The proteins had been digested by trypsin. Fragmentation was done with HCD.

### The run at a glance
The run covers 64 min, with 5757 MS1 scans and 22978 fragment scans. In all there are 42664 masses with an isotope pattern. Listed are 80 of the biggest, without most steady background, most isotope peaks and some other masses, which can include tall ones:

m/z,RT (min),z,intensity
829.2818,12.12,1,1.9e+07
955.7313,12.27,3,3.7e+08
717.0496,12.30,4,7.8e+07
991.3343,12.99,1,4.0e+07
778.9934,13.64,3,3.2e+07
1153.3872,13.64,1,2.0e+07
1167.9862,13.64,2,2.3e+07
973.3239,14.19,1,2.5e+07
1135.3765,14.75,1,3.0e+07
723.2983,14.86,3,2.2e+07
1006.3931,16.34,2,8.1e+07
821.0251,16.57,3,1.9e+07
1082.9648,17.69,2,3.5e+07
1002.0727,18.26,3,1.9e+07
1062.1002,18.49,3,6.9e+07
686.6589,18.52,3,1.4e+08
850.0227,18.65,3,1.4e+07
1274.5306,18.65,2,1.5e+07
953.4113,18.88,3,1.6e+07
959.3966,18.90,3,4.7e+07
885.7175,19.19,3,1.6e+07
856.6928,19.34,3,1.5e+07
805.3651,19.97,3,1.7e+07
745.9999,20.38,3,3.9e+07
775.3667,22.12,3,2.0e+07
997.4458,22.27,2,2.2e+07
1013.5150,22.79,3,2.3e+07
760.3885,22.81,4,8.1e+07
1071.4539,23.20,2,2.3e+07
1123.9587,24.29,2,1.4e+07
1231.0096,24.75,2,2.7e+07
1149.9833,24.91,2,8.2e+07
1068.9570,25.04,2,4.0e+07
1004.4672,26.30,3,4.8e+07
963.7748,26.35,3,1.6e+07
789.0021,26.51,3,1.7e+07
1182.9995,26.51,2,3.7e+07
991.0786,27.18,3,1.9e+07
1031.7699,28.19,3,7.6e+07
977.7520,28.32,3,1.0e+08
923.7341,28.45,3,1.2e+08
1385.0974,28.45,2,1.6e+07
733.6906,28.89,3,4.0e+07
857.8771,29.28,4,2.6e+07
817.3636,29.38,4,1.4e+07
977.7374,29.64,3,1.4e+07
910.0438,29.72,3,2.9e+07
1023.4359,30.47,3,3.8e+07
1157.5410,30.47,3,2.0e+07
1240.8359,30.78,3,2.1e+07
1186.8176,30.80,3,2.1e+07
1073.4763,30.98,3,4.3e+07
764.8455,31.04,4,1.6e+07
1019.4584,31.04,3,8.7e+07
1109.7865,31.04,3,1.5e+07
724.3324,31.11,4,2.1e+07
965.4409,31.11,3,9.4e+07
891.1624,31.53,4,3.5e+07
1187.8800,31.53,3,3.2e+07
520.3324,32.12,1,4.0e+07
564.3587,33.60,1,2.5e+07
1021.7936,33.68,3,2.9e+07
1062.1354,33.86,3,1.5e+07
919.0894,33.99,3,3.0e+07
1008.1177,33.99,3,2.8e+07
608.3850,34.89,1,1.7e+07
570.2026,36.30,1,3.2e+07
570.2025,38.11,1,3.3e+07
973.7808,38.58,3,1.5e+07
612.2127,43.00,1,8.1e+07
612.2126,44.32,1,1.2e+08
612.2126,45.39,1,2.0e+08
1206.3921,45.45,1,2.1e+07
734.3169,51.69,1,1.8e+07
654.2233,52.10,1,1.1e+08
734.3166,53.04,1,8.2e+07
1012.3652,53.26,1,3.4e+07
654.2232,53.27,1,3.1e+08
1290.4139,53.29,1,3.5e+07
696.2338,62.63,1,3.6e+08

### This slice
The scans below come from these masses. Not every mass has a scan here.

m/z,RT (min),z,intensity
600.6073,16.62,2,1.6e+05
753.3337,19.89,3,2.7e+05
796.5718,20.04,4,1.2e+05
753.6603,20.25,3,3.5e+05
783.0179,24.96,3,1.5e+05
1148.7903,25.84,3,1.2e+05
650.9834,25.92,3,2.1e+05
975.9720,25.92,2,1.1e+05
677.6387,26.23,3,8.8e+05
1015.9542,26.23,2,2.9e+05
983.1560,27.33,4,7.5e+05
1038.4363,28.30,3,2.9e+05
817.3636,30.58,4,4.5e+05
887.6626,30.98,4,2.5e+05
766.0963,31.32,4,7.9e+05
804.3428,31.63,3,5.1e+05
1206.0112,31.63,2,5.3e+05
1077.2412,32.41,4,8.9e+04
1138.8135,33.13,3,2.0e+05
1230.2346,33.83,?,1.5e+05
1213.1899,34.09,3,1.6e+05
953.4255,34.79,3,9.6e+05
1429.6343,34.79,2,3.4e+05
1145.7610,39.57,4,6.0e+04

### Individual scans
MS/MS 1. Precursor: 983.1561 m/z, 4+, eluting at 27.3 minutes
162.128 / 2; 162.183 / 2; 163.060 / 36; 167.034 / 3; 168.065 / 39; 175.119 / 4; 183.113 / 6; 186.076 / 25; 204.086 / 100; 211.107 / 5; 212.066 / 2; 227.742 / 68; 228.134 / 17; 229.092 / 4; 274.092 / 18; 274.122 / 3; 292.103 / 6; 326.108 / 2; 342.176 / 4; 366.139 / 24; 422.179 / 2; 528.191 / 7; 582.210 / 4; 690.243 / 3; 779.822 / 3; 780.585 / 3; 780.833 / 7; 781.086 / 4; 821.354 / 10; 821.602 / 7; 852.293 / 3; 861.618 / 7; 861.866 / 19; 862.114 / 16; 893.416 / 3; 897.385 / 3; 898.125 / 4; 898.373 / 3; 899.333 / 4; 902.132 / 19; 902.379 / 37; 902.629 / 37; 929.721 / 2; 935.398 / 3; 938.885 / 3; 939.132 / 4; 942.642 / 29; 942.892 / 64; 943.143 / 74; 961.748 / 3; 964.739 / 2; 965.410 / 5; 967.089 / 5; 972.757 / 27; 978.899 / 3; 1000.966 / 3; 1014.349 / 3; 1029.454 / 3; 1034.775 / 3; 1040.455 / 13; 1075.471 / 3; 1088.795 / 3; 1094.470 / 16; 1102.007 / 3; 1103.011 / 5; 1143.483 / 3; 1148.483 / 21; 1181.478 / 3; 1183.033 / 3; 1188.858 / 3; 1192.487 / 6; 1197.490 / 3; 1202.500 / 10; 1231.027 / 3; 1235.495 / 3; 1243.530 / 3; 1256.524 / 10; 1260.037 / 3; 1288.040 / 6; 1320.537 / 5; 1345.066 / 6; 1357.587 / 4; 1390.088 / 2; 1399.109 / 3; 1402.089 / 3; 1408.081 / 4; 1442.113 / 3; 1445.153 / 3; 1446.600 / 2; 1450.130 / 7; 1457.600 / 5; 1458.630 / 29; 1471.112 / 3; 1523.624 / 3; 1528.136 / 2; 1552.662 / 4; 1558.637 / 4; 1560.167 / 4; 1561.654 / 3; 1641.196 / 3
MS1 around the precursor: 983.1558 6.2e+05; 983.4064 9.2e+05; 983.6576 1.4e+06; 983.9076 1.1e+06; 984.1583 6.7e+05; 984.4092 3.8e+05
Annotation: y1 at 175.119, y3 at 422.179, y4 at 582.210, y21++ at 1243.530, b2 at 228.134, b3 at 342.176, y17-H2O++ at 1040.455, b2-NH3 at 211.107, b18-NH3++ at 1000.966, oxonium HexNAc-2H2O at 168.065, oxonium HexNAc-H2O at 186.076, oxonium HexNAc at 204.086, oxonium HexHexNAc at 366.139, oxonium Hex2HexNAc at 528.191, Y2++++ at 780.585, Y4++++ at 861.618, Y5++++ at 902.132, Y1+++ at 972.757, Y3+++ at 1094.470, Y4+++ at 1148.483, Y5+++ at 1202.500, Y1++ at 1458.630, Y2++ at 1560.167, Y3++ at 1641.196, internal NGG at 229.092, Y2++++ iso1 at 780.833, Y2++++ iso2 at 781.086, Y4++++ iso1 at 861.866, Y4++++ iso2 at 862.114, Y5++++ iso1 at 902.379, Y5++++ iso2 at 902.629
Candidates:
1) INNGGC[Carbamidomethyl]QDLC[Carbamidomethyl]LLTHQGHVNC[Carbamidomethyl]SC[Carbamidomethyl]R plus an N-glycan near 1216 Da; its composition is open (90%)

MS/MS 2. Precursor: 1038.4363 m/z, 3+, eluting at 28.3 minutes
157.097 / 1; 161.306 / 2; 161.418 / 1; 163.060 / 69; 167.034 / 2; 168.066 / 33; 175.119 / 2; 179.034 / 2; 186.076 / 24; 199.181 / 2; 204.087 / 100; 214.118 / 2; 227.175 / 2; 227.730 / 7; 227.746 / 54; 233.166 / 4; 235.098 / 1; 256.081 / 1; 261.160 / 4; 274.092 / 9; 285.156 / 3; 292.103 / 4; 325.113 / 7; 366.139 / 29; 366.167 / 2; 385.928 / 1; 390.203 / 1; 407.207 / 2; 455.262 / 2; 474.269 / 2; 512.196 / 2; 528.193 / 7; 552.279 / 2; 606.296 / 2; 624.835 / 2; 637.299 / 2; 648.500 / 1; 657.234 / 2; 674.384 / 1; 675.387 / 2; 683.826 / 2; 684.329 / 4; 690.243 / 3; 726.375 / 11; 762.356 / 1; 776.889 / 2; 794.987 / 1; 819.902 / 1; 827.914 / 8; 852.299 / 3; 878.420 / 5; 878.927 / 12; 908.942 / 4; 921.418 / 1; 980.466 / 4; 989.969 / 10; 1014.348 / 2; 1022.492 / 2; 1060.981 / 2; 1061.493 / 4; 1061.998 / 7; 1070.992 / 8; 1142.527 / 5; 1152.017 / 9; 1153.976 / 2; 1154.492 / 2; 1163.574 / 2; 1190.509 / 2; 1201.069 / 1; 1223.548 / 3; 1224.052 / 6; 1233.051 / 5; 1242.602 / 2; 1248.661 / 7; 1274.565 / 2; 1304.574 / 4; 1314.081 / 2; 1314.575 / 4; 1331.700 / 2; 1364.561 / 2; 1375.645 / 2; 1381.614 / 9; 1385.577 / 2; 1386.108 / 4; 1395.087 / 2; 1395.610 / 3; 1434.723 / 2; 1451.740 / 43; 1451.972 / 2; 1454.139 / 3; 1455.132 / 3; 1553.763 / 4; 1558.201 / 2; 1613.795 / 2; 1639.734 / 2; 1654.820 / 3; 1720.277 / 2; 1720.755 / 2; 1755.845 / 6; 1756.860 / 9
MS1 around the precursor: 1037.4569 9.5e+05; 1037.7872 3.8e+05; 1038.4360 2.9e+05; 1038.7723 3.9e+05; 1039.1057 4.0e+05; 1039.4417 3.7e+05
Annotation: y1 at 175.119, y3 at 407.207, y5 at 637.299, y9 at 1022.492, b2 at 227.175, a2 at 199.181, oxonium HexNAc-2H2O at 168.066, oxonium HexNAc-H2O at 186.076, oxonium HexNAc at 204.087, oxonium HexHexNAc at 366.139, oxonium Hex2HexNAc at 528.193, Y2+++ at 552.279, Y3+++ at 606.296, Y0++ at 624.835, Y1++ at 726.375, Y2++ at 827.914, Y3++ at 908.942, Y4++ at 989.969, Y5++ at 1070.992, Y0 at 1248.661, Y1 at 1451.740, Y2 at 1654.820
Candidates:
1) LIASNITETMR, glycosylated (about 1865 Da of glycan, composition uncertain) (90%)

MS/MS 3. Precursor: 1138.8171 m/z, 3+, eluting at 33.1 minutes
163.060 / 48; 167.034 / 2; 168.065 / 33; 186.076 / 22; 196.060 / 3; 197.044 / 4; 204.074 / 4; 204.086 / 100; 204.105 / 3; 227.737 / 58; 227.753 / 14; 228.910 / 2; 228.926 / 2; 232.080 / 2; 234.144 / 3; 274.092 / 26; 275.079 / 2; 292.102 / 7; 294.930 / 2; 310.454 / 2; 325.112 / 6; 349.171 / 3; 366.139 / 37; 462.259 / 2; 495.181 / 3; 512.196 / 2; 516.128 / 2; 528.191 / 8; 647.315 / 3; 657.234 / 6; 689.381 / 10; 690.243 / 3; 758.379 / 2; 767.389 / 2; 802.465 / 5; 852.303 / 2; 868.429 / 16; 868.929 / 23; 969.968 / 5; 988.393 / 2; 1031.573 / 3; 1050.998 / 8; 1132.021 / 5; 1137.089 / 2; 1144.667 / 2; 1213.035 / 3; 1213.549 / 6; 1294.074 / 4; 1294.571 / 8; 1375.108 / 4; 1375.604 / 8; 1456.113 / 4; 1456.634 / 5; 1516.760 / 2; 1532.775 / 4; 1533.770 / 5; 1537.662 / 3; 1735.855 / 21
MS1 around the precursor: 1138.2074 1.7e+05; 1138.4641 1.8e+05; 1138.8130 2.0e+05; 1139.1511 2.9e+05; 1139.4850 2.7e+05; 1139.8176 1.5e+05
Annotation: y2 at 234.144, y3 at 349.171, y4 at 462.259, y7 at 689.381, y8 at 802.465, y10 at 1031.573, y11 at 1144.667, b2 at 275.079, oxonium HexNAc-2H2O at 168.065, oxonium HexNAc-H2O at 186.076, oxonium HexNAc at 204.086, oxonium NeuAc-H2O at 274.092, oxonium NeuAc at 292.102, oxonium HexHexNAc at 366.139, oxonium HexHexNAcFuc at 512.196, oxonium Hex2HexNAc at 528.191, oxonium HexHexNAcNeuAc at 657.234, Y1++ at 868.429, Y2++ at 969.968, Y3++ at 1050.998, Y4++ at 1132.021, Y5++ at 1213.035, Y0 at 1532.775, Y1 at 1735.855, Y1++ iso1 at 868.929, Y0 iso1 at 1533.770
Candidates:
1) NC[Carbamidomethyl]NLTQIGGLIDSK carrying about 1882 Da of N-glycan of unsettled composition (90%)

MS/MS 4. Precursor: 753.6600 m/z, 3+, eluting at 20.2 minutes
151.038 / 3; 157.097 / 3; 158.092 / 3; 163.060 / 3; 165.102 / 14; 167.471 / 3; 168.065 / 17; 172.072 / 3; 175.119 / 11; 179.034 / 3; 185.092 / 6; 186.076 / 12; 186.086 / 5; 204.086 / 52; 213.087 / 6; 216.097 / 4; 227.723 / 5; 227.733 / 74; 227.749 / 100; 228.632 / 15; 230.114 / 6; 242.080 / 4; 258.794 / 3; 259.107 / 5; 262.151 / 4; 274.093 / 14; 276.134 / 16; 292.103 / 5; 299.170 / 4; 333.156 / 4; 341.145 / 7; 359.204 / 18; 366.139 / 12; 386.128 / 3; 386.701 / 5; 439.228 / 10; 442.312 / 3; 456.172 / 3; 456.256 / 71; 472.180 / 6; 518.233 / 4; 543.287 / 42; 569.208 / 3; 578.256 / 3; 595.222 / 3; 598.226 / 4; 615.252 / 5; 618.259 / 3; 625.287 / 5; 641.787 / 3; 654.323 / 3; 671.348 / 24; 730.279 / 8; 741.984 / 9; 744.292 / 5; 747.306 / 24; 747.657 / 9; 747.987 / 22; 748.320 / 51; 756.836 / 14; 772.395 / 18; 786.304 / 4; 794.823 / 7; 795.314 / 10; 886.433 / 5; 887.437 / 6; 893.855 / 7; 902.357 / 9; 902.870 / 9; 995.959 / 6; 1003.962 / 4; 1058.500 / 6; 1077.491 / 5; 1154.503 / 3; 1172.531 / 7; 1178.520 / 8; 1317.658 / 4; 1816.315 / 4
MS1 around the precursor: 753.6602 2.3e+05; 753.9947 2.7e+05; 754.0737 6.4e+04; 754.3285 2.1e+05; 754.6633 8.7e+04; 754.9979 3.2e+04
Annotation: y1 at 175.119, y2 at 262.151, y3 at 359.204, y4 at 456.256, y4++ at 228.632, y5 at 543.287, y6 at 671.348, y7 at 772.395, y7++ at 386.701, y8 at 886.433, y11 at 1172.531, y14++ at 756.836, b2 at 276.134, b3 at 333.156, b5 at 518.233, b7 at 747.306, y1-NH3 at 158.092, y4-NH3 at 439.228, y6-NH3 at 654.323, y11-NH3++ at 578.256, y12-H2O++ at 641.787, y14-NH3++ at 748.320, b2-NH3 at 259.107, b6-NH3 at 615.252, b7-NH3 at 730.279, precursor-H2O+++ at 747.657, precursor-NH3+++ at 747.987, internal SP-CO at 157.097, internal GN at 172.072, internal SP at 185.092, internal QG at 186.086, internal DP at 213.087, internal NT at 216.097, internal TQ at 230.114, internal PDQ at 341.145, internal DPDQ at 456.172
Candidates:
1) FQGNANDPDQN[Deamidated]GNNTQSPPSR (50%)
2) FQGNANDPDQNGN[Deamidated]NTQSPPSR (35%)
3) FQGNANDPDQNGNN[Deamidated]TQSPPSR (10%)

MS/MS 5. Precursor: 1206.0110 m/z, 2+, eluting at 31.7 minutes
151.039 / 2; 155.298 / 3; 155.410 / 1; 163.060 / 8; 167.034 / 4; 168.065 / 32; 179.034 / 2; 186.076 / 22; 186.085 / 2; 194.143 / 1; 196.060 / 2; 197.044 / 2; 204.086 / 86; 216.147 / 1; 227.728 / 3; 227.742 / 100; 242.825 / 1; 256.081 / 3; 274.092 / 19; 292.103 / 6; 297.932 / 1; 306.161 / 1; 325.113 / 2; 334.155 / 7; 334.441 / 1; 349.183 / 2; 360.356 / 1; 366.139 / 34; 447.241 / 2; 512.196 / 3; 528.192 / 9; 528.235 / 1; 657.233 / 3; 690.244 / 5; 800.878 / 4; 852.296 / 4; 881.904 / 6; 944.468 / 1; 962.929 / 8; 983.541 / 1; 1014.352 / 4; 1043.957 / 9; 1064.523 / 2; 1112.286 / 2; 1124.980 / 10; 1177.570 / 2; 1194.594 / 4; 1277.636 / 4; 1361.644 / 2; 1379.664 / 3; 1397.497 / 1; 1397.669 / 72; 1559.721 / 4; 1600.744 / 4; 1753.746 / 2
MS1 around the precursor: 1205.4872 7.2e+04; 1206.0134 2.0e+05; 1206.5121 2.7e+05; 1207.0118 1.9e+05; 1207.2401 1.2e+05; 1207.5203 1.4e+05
Annotation: y3 at 349.183, b2 at 334.155, b3 at 447.241, a2 at 306.161, oxonium HexNAc-2H2O at 168.065, oxonium HexNAc-H2O at 186.076, oxonium HexNAc at 204.086, oxonium HexHexNAc at 366.139, oxonium Hex2HexNAc at 528.192, Y2++ at 800.878, Y3++ at 881.904, Y4++ at 962.929, Y5++ at 1043.957, Y0 at 1194.594, Y1 at 1397.669, Y2 at 1600.744
Candidates:
1) FWLVEGNSSR carrying about 1216 Da of N-glycan of unsettled composition (90%)

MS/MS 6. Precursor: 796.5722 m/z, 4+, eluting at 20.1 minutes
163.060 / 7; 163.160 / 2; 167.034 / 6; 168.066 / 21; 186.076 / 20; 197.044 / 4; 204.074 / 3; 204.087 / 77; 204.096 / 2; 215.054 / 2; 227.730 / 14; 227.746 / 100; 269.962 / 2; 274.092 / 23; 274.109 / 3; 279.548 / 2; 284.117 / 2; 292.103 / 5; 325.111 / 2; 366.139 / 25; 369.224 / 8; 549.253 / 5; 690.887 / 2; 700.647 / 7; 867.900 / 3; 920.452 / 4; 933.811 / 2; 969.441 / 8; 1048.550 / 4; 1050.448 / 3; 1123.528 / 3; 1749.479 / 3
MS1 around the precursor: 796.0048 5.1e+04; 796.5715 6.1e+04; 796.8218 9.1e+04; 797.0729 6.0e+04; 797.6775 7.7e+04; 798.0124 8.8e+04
Annotation: nothing assigned
Candidates: unassigned

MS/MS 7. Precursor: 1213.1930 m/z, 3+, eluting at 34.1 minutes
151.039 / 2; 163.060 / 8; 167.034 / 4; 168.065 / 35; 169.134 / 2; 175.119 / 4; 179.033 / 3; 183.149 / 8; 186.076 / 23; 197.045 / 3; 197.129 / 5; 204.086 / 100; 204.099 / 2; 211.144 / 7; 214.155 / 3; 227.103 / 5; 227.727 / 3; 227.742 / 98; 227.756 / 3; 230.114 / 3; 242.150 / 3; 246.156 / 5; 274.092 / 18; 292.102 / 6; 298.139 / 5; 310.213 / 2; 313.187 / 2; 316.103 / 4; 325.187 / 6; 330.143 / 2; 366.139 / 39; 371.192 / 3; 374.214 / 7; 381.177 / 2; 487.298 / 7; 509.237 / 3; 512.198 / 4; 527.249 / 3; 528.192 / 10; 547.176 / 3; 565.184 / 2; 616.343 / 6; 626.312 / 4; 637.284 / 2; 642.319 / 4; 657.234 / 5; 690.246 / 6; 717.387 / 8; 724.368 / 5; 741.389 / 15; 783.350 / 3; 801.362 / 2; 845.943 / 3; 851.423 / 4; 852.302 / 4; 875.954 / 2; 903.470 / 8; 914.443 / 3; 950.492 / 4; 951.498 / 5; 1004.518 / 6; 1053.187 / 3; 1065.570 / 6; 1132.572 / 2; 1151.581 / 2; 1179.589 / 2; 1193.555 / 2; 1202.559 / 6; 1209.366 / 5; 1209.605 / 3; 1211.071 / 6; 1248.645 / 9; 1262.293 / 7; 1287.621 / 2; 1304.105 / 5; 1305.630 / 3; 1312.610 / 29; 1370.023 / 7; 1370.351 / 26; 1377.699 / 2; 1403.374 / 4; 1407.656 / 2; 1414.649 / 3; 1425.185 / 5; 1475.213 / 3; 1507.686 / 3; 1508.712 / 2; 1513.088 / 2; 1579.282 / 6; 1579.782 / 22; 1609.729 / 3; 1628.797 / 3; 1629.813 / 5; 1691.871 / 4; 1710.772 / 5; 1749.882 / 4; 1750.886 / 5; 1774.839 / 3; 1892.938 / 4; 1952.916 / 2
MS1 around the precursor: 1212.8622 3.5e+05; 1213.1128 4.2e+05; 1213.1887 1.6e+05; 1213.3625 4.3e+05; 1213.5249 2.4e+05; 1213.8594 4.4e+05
Annotation: y1 at 175.119, y2 at 246.156, y3 at 374.214, y4 at 487.298, y5 at 616.343, y6 at 717.387, y7 at 903.470, y8 at 1004.518, y9 at 1132.572, y12 at 1507.686, b2 at 242.150, b3 at 371.192, b7 at 801.362, b8 at 914.443, b7-H2O at 783.350, a2 at 214.155, oxonium HexNAc-2H2O at 168.065, oxonium HexNAc-H2O at 186.076, oxonium HexNAc at 204.086, oxonium HexHexNAc at 366.139, oxonium Hex2HexNAc at 528.192, Y0++ at 1211.071, Y1++ at 1312.610, internal QT at 230.114, internal LQA at 313.187
Candidates:
1) QLEEATEITC[Carbamidomethyl]NQTWTELQAR carrying about 1216 Da of N-glycan of unsettled composition (90%)

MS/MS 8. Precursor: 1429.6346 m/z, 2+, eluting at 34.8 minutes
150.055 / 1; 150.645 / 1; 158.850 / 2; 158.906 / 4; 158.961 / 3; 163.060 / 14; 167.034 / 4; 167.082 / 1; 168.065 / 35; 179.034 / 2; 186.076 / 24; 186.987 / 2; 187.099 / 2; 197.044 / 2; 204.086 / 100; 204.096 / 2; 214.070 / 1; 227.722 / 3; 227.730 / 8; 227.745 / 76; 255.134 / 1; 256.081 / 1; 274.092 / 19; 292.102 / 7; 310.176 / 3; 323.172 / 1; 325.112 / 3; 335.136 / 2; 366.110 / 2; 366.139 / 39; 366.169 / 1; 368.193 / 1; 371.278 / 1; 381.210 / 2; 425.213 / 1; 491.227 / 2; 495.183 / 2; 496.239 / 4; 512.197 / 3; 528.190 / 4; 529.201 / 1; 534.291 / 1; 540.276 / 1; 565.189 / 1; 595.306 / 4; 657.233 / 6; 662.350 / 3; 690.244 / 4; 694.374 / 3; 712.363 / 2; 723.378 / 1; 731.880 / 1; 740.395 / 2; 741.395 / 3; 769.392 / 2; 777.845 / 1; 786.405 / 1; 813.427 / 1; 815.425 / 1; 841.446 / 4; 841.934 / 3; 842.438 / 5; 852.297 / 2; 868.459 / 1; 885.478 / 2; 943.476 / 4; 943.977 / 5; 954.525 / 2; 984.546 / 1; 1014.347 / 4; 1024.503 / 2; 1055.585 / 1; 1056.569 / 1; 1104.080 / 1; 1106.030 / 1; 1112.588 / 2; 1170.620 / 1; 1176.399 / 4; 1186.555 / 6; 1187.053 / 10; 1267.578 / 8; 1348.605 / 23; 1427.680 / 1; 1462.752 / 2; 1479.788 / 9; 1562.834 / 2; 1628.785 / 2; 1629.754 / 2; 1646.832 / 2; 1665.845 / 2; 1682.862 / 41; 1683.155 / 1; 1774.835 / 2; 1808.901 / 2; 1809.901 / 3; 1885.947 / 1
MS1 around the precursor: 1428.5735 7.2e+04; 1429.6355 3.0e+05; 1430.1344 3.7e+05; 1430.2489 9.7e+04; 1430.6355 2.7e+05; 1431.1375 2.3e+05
Annotation: y2 at 310.176, y3 at 381.210, y4 at 496.239, y5 at 595.306, y6 at 694.374, y7 at 841.446, y8 at 954.525, y9 at 1055.585, y10 at 1112.588, y12++ at 662.350, b4 at 368.193, b5 at 425.213, b8 at 786.405, b9 at 885.478, b10 at 984.546, b12 at 1170.620, b8-NH3 at 769.392, b9-NH3 at 868.459, oxonium HexNAc-2H2O at 168.065, oxonium HexNAc-H2O at 186.076, oxonium HexNAc at 204.086, oxonium HexHexNAc at 366.139, oxonium Hex2HexNAc at 528.190, Y0++ at 740.395, Y1++ at 841.934, Y2++ at 943.476, Y3++ at 1024.503, Y5++ at 1186.555, Y0 at 1479.788, Y1 at 1682.862, Y2 at 1885.947, Y1++ iso1 at 842.438, Y2++ iso1 at 943.977, Y5++ iso1 at 1187.053
Candidates:
1) VGPNGTLFVVDAYK plus an N-glycan near 1378 Da; its composition is open (90%)

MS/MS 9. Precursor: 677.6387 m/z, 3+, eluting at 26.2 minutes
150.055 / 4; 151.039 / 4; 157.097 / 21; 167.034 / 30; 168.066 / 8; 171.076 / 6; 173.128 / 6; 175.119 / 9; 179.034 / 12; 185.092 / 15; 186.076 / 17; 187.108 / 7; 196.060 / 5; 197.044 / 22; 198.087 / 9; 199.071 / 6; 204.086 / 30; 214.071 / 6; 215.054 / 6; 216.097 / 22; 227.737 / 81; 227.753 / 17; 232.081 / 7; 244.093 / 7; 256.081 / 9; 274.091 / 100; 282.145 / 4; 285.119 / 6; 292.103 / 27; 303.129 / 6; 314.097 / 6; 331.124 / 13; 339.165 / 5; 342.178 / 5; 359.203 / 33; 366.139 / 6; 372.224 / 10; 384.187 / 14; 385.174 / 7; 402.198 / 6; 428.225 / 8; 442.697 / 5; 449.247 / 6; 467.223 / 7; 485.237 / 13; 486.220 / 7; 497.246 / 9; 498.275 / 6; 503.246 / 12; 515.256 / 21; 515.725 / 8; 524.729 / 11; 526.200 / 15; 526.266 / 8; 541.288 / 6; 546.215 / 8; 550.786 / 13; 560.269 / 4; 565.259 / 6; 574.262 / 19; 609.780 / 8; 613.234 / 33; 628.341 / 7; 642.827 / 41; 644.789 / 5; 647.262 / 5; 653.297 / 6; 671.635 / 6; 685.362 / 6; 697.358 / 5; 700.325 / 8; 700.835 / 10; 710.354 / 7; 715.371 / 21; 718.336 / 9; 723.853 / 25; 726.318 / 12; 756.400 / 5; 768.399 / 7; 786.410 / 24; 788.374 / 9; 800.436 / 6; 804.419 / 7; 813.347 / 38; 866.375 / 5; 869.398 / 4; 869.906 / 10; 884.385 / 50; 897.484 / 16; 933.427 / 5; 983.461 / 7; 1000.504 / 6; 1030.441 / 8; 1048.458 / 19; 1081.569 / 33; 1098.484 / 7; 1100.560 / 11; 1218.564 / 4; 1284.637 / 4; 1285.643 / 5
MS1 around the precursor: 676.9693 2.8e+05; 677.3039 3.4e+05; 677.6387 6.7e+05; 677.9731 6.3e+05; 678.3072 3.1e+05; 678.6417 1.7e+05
Annotation: y1 at 175.119, y3 at 359.203, y4 at 526.200, y5 at 613.234, y6 at 726.318, y7 at 813.347, y8 at 884.385, y8++ at 442.697, y9 at 983.461, y10 at 1098.484, b2 at 216.097, b3 at 303.129, b4 at 402.198, b5 at 503.246, b7 at 718.336, b9 at 933.427, b10 at 1048.458, b12 at 1218.564, y3-NH3 at 342.178, y4-H3PO4 at 428.225, y5-H3PO4 at 515.256, y6-H3PO4 at 628.341, y7-H3PO4 at 715.371, y8-H3PO4 at 786.410, y8-H2O at 866.375, y10-H3PO4 at 1000.504, b2-H2O at 198.087, b2-NH3 at 199.071, b3-H2O at 285.119, b4-H2O at 384.187, b4-NH3 at 385.174, b5-H2O at 485.237, b5-NH3 at 486.220, b7-H2O at 700.325, b10-H2O at 1030.441, precursor-H2O+++ at 671.635, internal SQD at 331.124
Candidates:
1) QSSVTSQSQDVASLSS[Phospho]PSR (98%)

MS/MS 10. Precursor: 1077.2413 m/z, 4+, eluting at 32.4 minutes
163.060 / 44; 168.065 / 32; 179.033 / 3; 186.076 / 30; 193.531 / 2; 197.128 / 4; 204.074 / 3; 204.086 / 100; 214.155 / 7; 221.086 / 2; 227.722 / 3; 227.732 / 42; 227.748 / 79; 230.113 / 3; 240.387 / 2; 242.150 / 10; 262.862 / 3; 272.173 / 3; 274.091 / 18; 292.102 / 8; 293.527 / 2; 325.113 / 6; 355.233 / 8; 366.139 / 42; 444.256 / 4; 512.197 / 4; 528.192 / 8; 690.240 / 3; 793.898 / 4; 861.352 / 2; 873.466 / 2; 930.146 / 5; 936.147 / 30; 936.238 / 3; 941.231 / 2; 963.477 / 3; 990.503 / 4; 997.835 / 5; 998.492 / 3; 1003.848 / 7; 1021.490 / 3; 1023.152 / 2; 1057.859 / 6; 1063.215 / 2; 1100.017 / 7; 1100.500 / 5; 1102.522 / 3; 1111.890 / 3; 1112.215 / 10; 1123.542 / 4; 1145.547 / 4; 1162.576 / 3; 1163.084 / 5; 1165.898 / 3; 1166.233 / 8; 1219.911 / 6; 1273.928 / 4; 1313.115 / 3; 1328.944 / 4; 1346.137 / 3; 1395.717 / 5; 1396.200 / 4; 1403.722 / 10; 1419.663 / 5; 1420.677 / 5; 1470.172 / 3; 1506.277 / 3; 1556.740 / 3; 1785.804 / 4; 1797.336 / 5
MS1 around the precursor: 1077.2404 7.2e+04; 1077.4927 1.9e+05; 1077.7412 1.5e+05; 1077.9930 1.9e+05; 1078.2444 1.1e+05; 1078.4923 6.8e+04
Annotation: nothing assigned
Candidates: none found

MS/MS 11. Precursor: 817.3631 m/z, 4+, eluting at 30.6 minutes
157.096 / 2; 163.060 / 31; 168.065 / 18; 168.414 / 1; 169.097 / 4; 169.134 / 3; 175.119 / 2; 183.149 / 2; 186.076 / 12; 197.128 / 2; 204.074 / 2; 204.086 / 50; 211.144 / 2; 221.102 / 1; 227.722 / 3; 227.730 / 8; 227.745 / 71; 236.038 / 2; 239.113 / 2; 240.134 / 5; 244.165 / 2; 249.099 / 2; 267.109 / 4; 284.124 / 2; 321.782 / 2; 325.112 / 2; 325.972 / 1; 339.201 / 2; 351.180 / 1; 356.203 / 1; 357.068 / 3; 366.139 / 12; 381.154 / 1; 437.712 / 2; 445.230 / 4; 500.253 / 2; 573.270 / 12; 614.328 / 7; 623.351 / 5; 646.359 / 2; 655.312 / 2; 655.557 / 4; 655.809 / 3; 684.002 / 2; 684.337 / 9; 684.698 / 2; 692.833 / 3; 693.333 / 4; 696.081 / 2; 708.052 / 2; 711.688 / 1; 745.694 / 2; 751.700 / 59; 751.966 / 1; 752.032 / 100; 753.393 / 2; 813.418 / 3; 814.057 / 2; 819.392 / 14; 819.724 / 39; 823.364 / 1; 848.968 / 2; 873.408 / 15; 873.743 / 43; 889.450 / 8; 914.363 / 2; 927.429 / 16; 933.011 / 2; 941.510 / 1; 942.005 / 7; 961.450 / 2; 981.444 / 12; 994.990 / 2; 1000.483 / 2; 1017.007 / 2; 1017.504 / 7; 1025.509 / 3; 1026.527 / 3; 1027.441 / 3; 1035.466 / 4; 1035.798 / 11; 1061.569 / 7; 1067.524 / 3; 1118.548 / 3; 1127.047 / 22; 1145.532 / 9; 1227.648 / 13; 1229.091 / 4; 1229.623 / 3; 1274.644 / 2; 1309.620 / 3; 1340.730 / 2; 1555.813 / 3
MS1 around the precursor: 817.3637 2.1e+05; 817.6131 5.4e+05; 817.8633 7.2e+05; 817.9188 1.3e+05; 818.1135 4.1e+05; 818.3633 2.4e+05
Annotation: y1 at 175.119, y5 at 623.351, y7 at 889.450, y7++ at 445.230, y8 at 1017.504, y10 at 1227.648, y10++ at 614.328, y11 at 1340.730, y13 at 1555.813, b2 at 267.109, b3 at 381.154, b7 at 823.364, y8-NH3 at 1000.483, y8-H2O++ at 500.253, b2-H2O at 249.099, a2 at 239.113, oxonium HexNAc-2H2O at 168.065, oxonium HexNAc-H2O at 186.076, oxonium HexNAc at 204.086, oxonium HexHexNAc at 366.139, Y3++++ at 655.312, Y0+++ at 684.002, Y1+++ at 751.700, Y2+++ at 819.392, Y3+++ at 873.408, Y4+++ at 927.429, Y5+++ at 981.444, Y0++ at 1025.509, Y1++ at 1127.047, Y3++ at 1309.620, internal PIQ at 339.201, Y3++++ iso1 at 655.557, Y3++++ iso2 at 655.809, Y1+++ iso1 at 752.032, Y2+++ iso1 at 819.724, Y3+++ iso1 at 873.743
Candidates:
1) HEN[Glycan:HexNAc2Hex5]NTNLPIQHEFSLTR (90%)

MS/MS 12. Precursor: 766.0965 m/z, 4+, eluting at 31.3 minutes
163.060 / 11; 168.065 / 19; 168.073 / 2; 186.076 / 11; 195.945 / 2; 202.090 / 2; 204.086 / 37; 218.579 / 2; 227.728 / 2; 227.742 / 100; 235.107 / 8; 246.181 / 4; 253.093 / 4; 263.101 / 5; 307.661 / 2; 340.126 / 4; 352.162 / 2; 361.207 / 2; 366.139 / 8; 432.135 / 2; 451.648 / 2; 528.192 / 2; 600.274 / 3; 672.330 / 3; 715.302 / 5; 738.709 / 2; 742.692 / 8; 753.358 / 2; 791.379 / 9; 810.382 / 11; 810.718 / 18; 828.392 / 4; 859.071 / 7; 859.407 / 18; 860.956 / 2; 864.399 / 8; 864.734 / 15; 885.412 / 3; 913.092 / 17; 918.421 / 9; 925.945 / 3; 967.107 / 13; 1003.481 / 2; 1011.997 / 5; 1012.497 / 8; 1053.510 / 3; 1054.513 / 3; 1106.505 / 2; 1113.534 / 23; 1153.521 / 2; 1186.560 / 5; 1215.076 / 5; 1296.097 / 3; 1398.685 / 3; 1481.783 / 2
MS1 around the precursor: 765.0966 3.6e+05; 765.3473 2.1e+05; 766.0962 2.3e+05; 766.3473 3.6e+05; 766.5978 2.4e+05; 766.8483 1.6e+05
Annotation: y2 at 246.181, y3 at 361.207, y6 at 672.330, b2 at 263.101, b5 at 600.274, b6 at 715.302, b7 at 828.392, b8 at 885.412, b10 at 1053.510, b7-H2O at 810.382, a2 at 235.107, oxonium HexNAc-2H2O at 168.065, oxonium HexNAc-H2O at 186.076, oxonium HexNAc at 204.086, oxonium HexHexNAc at 366.139, oxonium Hex2HexNAc at 528.192, Y1+++ at 742.692, Y1+Fuc+++ at 791.379, Y2+Fuc+++ at 859.071, Y3+++ at 864.399, Y4+++ at 918.421, Y0++ at 1011.997, Y1++ at 1113.534, Y1+Fuc++ at 1186.560, Y2++ at 1215.076, Y3++ at 1296.097, internal HD at 253.093, internal SHD at 340.126, internal HDV at 352.162, Y2+Fuc+++ iso1 at 859.407, Y3+++ iso1 at 864.734, Y0++ iso1 at 1012.497, b10 iso1 at 1054.513
Candidates:
1) DFISHDLGPALAN[Glycan:HexNAc2Hex3Fuc1]SSHDVK (90%)

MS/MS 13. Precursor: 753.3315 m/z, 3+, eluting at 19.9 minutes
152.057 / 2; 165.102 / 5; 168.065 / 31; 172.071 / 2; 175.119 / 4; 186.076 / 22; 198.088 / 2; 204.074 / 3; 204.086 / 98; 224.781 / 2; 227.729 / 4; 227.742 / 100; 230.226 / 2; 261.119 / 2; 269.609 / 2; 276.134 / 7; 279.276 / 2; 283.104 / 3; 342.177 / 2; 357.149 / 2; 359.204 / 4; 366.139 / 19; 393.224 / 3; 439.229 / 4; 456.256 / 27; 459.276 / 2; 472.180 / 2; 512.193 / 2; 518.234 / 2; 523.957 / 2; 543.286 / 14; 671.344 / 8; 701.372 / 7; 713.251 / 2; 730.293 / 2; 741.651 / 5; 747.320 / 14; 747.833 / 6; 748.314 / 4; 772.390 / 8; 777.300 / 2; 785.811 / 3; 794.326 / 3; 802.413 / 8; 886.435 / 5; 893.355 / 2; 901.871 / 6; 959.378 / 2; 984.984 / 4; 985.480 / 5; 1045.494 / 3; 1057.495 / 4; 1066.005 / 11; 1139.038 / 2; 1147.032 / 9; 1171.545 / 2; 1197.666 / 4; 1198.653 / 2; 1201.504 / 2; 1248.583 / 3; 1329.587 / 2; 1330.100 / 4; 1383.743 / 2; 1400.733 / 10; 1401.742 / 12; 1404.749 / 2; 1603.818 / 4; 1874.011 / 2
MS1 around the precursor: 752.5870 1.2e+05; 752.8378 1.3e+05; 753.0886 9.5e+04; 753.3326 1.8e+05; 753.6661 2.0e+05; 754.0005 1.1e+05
Annotation: y1 at 175.119, y3 at 359.204, y4 at 456.256, y5 at 543.286, y6 at 671.344, y7 at 772.390, y8 at 886.435, y10 at 1057.495, y11 at 1171.545, b2 at 276.134, b5 at 518.234, b9 at 959.378, y3-NH3 at 342.177, y4-NH3 at 439.229, y14-NH3++ at 747.833, internal GNAN at 357.149
Candidates:
1) FQGNANDPDQNGNNTQSPPSR (99%)

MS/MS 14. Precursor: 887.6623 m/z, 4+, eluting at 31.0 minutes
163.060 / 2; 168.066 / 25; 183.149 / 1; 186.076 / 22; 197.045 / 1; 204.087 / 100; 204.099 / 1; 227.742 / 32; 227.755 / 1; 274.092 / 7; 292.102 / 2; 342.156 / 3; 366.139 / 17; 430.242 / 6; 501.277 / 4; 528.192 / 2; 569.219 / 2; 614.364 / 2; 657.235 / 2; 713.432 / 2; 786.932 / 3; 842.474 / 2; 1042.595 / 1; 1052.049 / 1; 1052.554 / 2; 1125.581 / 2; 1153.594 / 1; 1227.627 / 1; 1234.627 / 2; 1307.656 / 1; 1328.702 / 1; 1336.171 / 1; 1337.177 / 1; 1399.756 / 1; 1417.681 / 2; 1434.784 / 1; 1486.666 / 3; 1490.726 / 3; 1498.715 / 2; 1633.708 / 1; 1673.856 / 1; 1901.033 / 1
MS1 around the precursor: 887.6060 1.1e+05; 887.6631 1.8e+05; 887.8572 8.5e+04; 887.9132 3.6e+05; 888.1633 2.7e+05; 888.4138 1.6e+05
Annotation: y4 at 430.242, y5 at 501.277, y6 at 614.364, y7 at 713.432, y8 at 842.474, y10 at 1042.595, y13 at 1328.702, b14 at 1399.756, oxonium HexNAc-2H2O at 168.066, oxonium HexNAc-H2O at 186.076, oxonium HexNAc at 204.087, oxonium HexHexNAc at 366.139, oxonium Hex2HexNAc at 528.192, Y1++ at 1052.049, Y2++ at 1153.594, Y3++ at 1234.627, Y1++ iso1 at 1052.554
Candidates:
1) LNATTANTATVEVLAPSAR carrying about 1648 Da of N-glycan of unsettled composition (90%)

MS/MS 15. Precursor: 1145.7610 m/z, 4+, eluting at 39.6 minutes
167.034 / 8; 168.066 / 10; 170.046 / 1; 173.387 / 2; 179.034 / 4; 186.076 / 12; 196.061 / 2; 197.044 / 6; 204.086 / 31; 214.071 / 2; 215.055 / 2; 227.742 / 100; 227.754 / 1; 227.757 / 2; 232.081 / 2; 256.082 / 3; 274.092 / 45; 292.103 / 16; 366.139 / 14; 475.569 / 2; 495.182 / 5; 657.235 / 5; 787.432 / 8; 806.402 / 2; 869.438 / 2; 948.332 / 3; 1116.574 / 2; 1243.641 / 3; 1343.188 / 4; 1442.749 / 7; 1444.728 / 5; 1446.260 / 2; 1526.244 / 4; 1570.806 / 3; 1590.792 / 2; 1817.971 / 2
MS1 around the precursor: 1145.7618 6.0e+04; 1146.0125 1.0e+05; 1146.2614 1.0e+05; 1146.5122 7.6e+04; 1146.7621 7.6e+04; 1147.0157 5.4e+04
Annotation: nothing assigned
Candidates: no peptide assigned

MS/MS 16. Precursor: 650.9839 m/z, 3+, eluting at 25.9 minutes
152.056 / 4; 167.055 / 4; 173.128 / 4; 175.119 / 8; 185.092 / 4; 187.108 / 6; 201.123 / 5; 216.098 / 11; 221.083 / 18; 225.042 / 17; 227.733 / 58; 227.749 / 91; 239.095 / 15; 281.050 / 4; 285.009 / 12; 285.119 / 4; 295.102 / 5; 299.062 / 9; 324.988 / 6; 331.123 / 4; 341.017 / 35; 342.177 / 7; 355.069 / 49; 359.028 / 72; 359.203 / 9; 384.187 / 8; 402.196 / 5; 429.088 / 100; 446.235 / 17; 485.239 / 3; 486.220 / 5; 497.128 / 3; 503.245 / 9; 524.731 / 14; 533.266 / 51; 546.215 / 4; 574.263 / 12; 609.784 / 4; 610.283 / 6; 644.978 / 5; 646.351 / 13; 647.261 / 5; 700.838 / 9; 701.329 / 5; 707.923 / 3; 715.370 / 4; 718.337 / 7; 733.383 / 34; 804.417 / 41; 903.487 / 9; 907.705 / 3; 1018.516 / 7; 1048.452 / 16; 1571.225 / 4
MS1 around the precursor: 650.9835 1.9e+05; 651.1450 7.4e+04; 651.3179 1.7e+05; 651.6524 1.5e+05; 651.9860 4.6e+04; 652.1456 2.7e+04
Against scan 9, this peptide measures about 79.96 Da lighter. The peaks in common include that scan's b2, b4, b5, b7, b10, y1 and y3. Shifted by that mass: scan 9's y4 to 446.235, y5 to 533.266, y6 to 646.351, y7 to 733.383, y8 to 804.417.
Annotation: y1 at 175.119, y3 at 359.203, y4 at 446.235, y5 at 533.266, y6 at 646.351, y7 at 733.383, y8 at 804.417, y9 at 903.487, y10 at 1018.516, b2 at 216.098, b4 at 402.196, b5 at 503.245, b7 at 718.337, b10 at 1048.452, y3-NH3 at 342.177, y7-H2O at 715.370, b3-H2O at 285.119, b4-H2O at 384.187, b5-H2O at 485.239, b5-NH3 at 486.220, precursor-H2O+++ at 644.978, internal SQD at 331.123
Candidates:
1) QSSVTSQSQDVASLSSPSR (99%)

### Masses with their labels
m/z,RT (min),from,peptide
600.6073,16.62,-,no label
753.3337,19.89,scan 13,FQGNANDPDQNGNNTQSPPSR
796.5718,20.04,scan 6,no label
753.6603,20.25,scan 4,FQGNANDPDQN[Deamidated]GNNTQSPPSR (site uncertain)
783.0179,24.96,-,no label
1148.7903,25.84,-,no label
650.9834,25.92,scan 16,QSSVTSQSQDVASLSSPSR
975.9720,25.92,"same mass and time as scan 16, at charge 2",QSSVTSQSQDVASLSSPSR
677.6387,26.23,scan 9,QSSVTSQSQDVASLSS[Phospho]PSR
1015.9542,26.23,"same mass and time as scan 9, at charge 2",QSSVTSQSQDVASLSS[Phospho]PSR
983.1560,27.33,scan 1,INNGGC[Carbamidomethyl]QDLC[Carbamidomethyl]LLTHQGHVNC[Carbamidomethyl]SC[Carbamidomethyl]R plus an N-glycan near 1216 Da; its composition is open
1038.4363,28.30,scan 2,LIASNITETMR plus an N-glycan near 1865 Da; its composition is open
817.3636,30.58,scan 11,HEN[Glycan:HexNAc2Hex5]NTNLPIQHEFSLTR
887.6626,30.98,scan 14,"LNATTANTATVEVLAPSAR, glycosylated (about 1648 Da of glycan, composition uncertain)"
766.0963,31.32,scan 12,DFISHDLGPALAN[Glycan:HexNAc2Hex3Fuc1]SSHDVK
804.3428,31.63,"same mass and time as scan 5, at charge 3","FWLVEGNSSR with an N-glycan of about 1216 Da, composition not settled"
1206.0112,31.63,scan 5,FWLVEGNSSR plus an N-glycan near 1216 Da; its composition is open
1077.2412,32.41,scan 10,no label
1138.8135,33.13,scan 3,"NC[Carbamidomethyl]NLTQIGGLIDSK, glycosylated (about 1882 Da of glycan, composition uncertain)"
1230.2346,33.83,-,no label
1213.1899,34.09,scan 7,QLEEATEITC[Carbamidomethyl]NQTWTELQAR plus an N-glycan near 1216 Da; its composition is open
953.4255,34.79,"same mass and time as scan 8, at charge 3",VGPNGTLFVVDAYK plus an N-glycan near 1378 Da; its composition is open
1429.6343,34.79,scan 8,VGPNGTLFVVDAYK plus an N-glycan near 1378 Da; its composition is open
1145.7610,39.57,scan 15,no label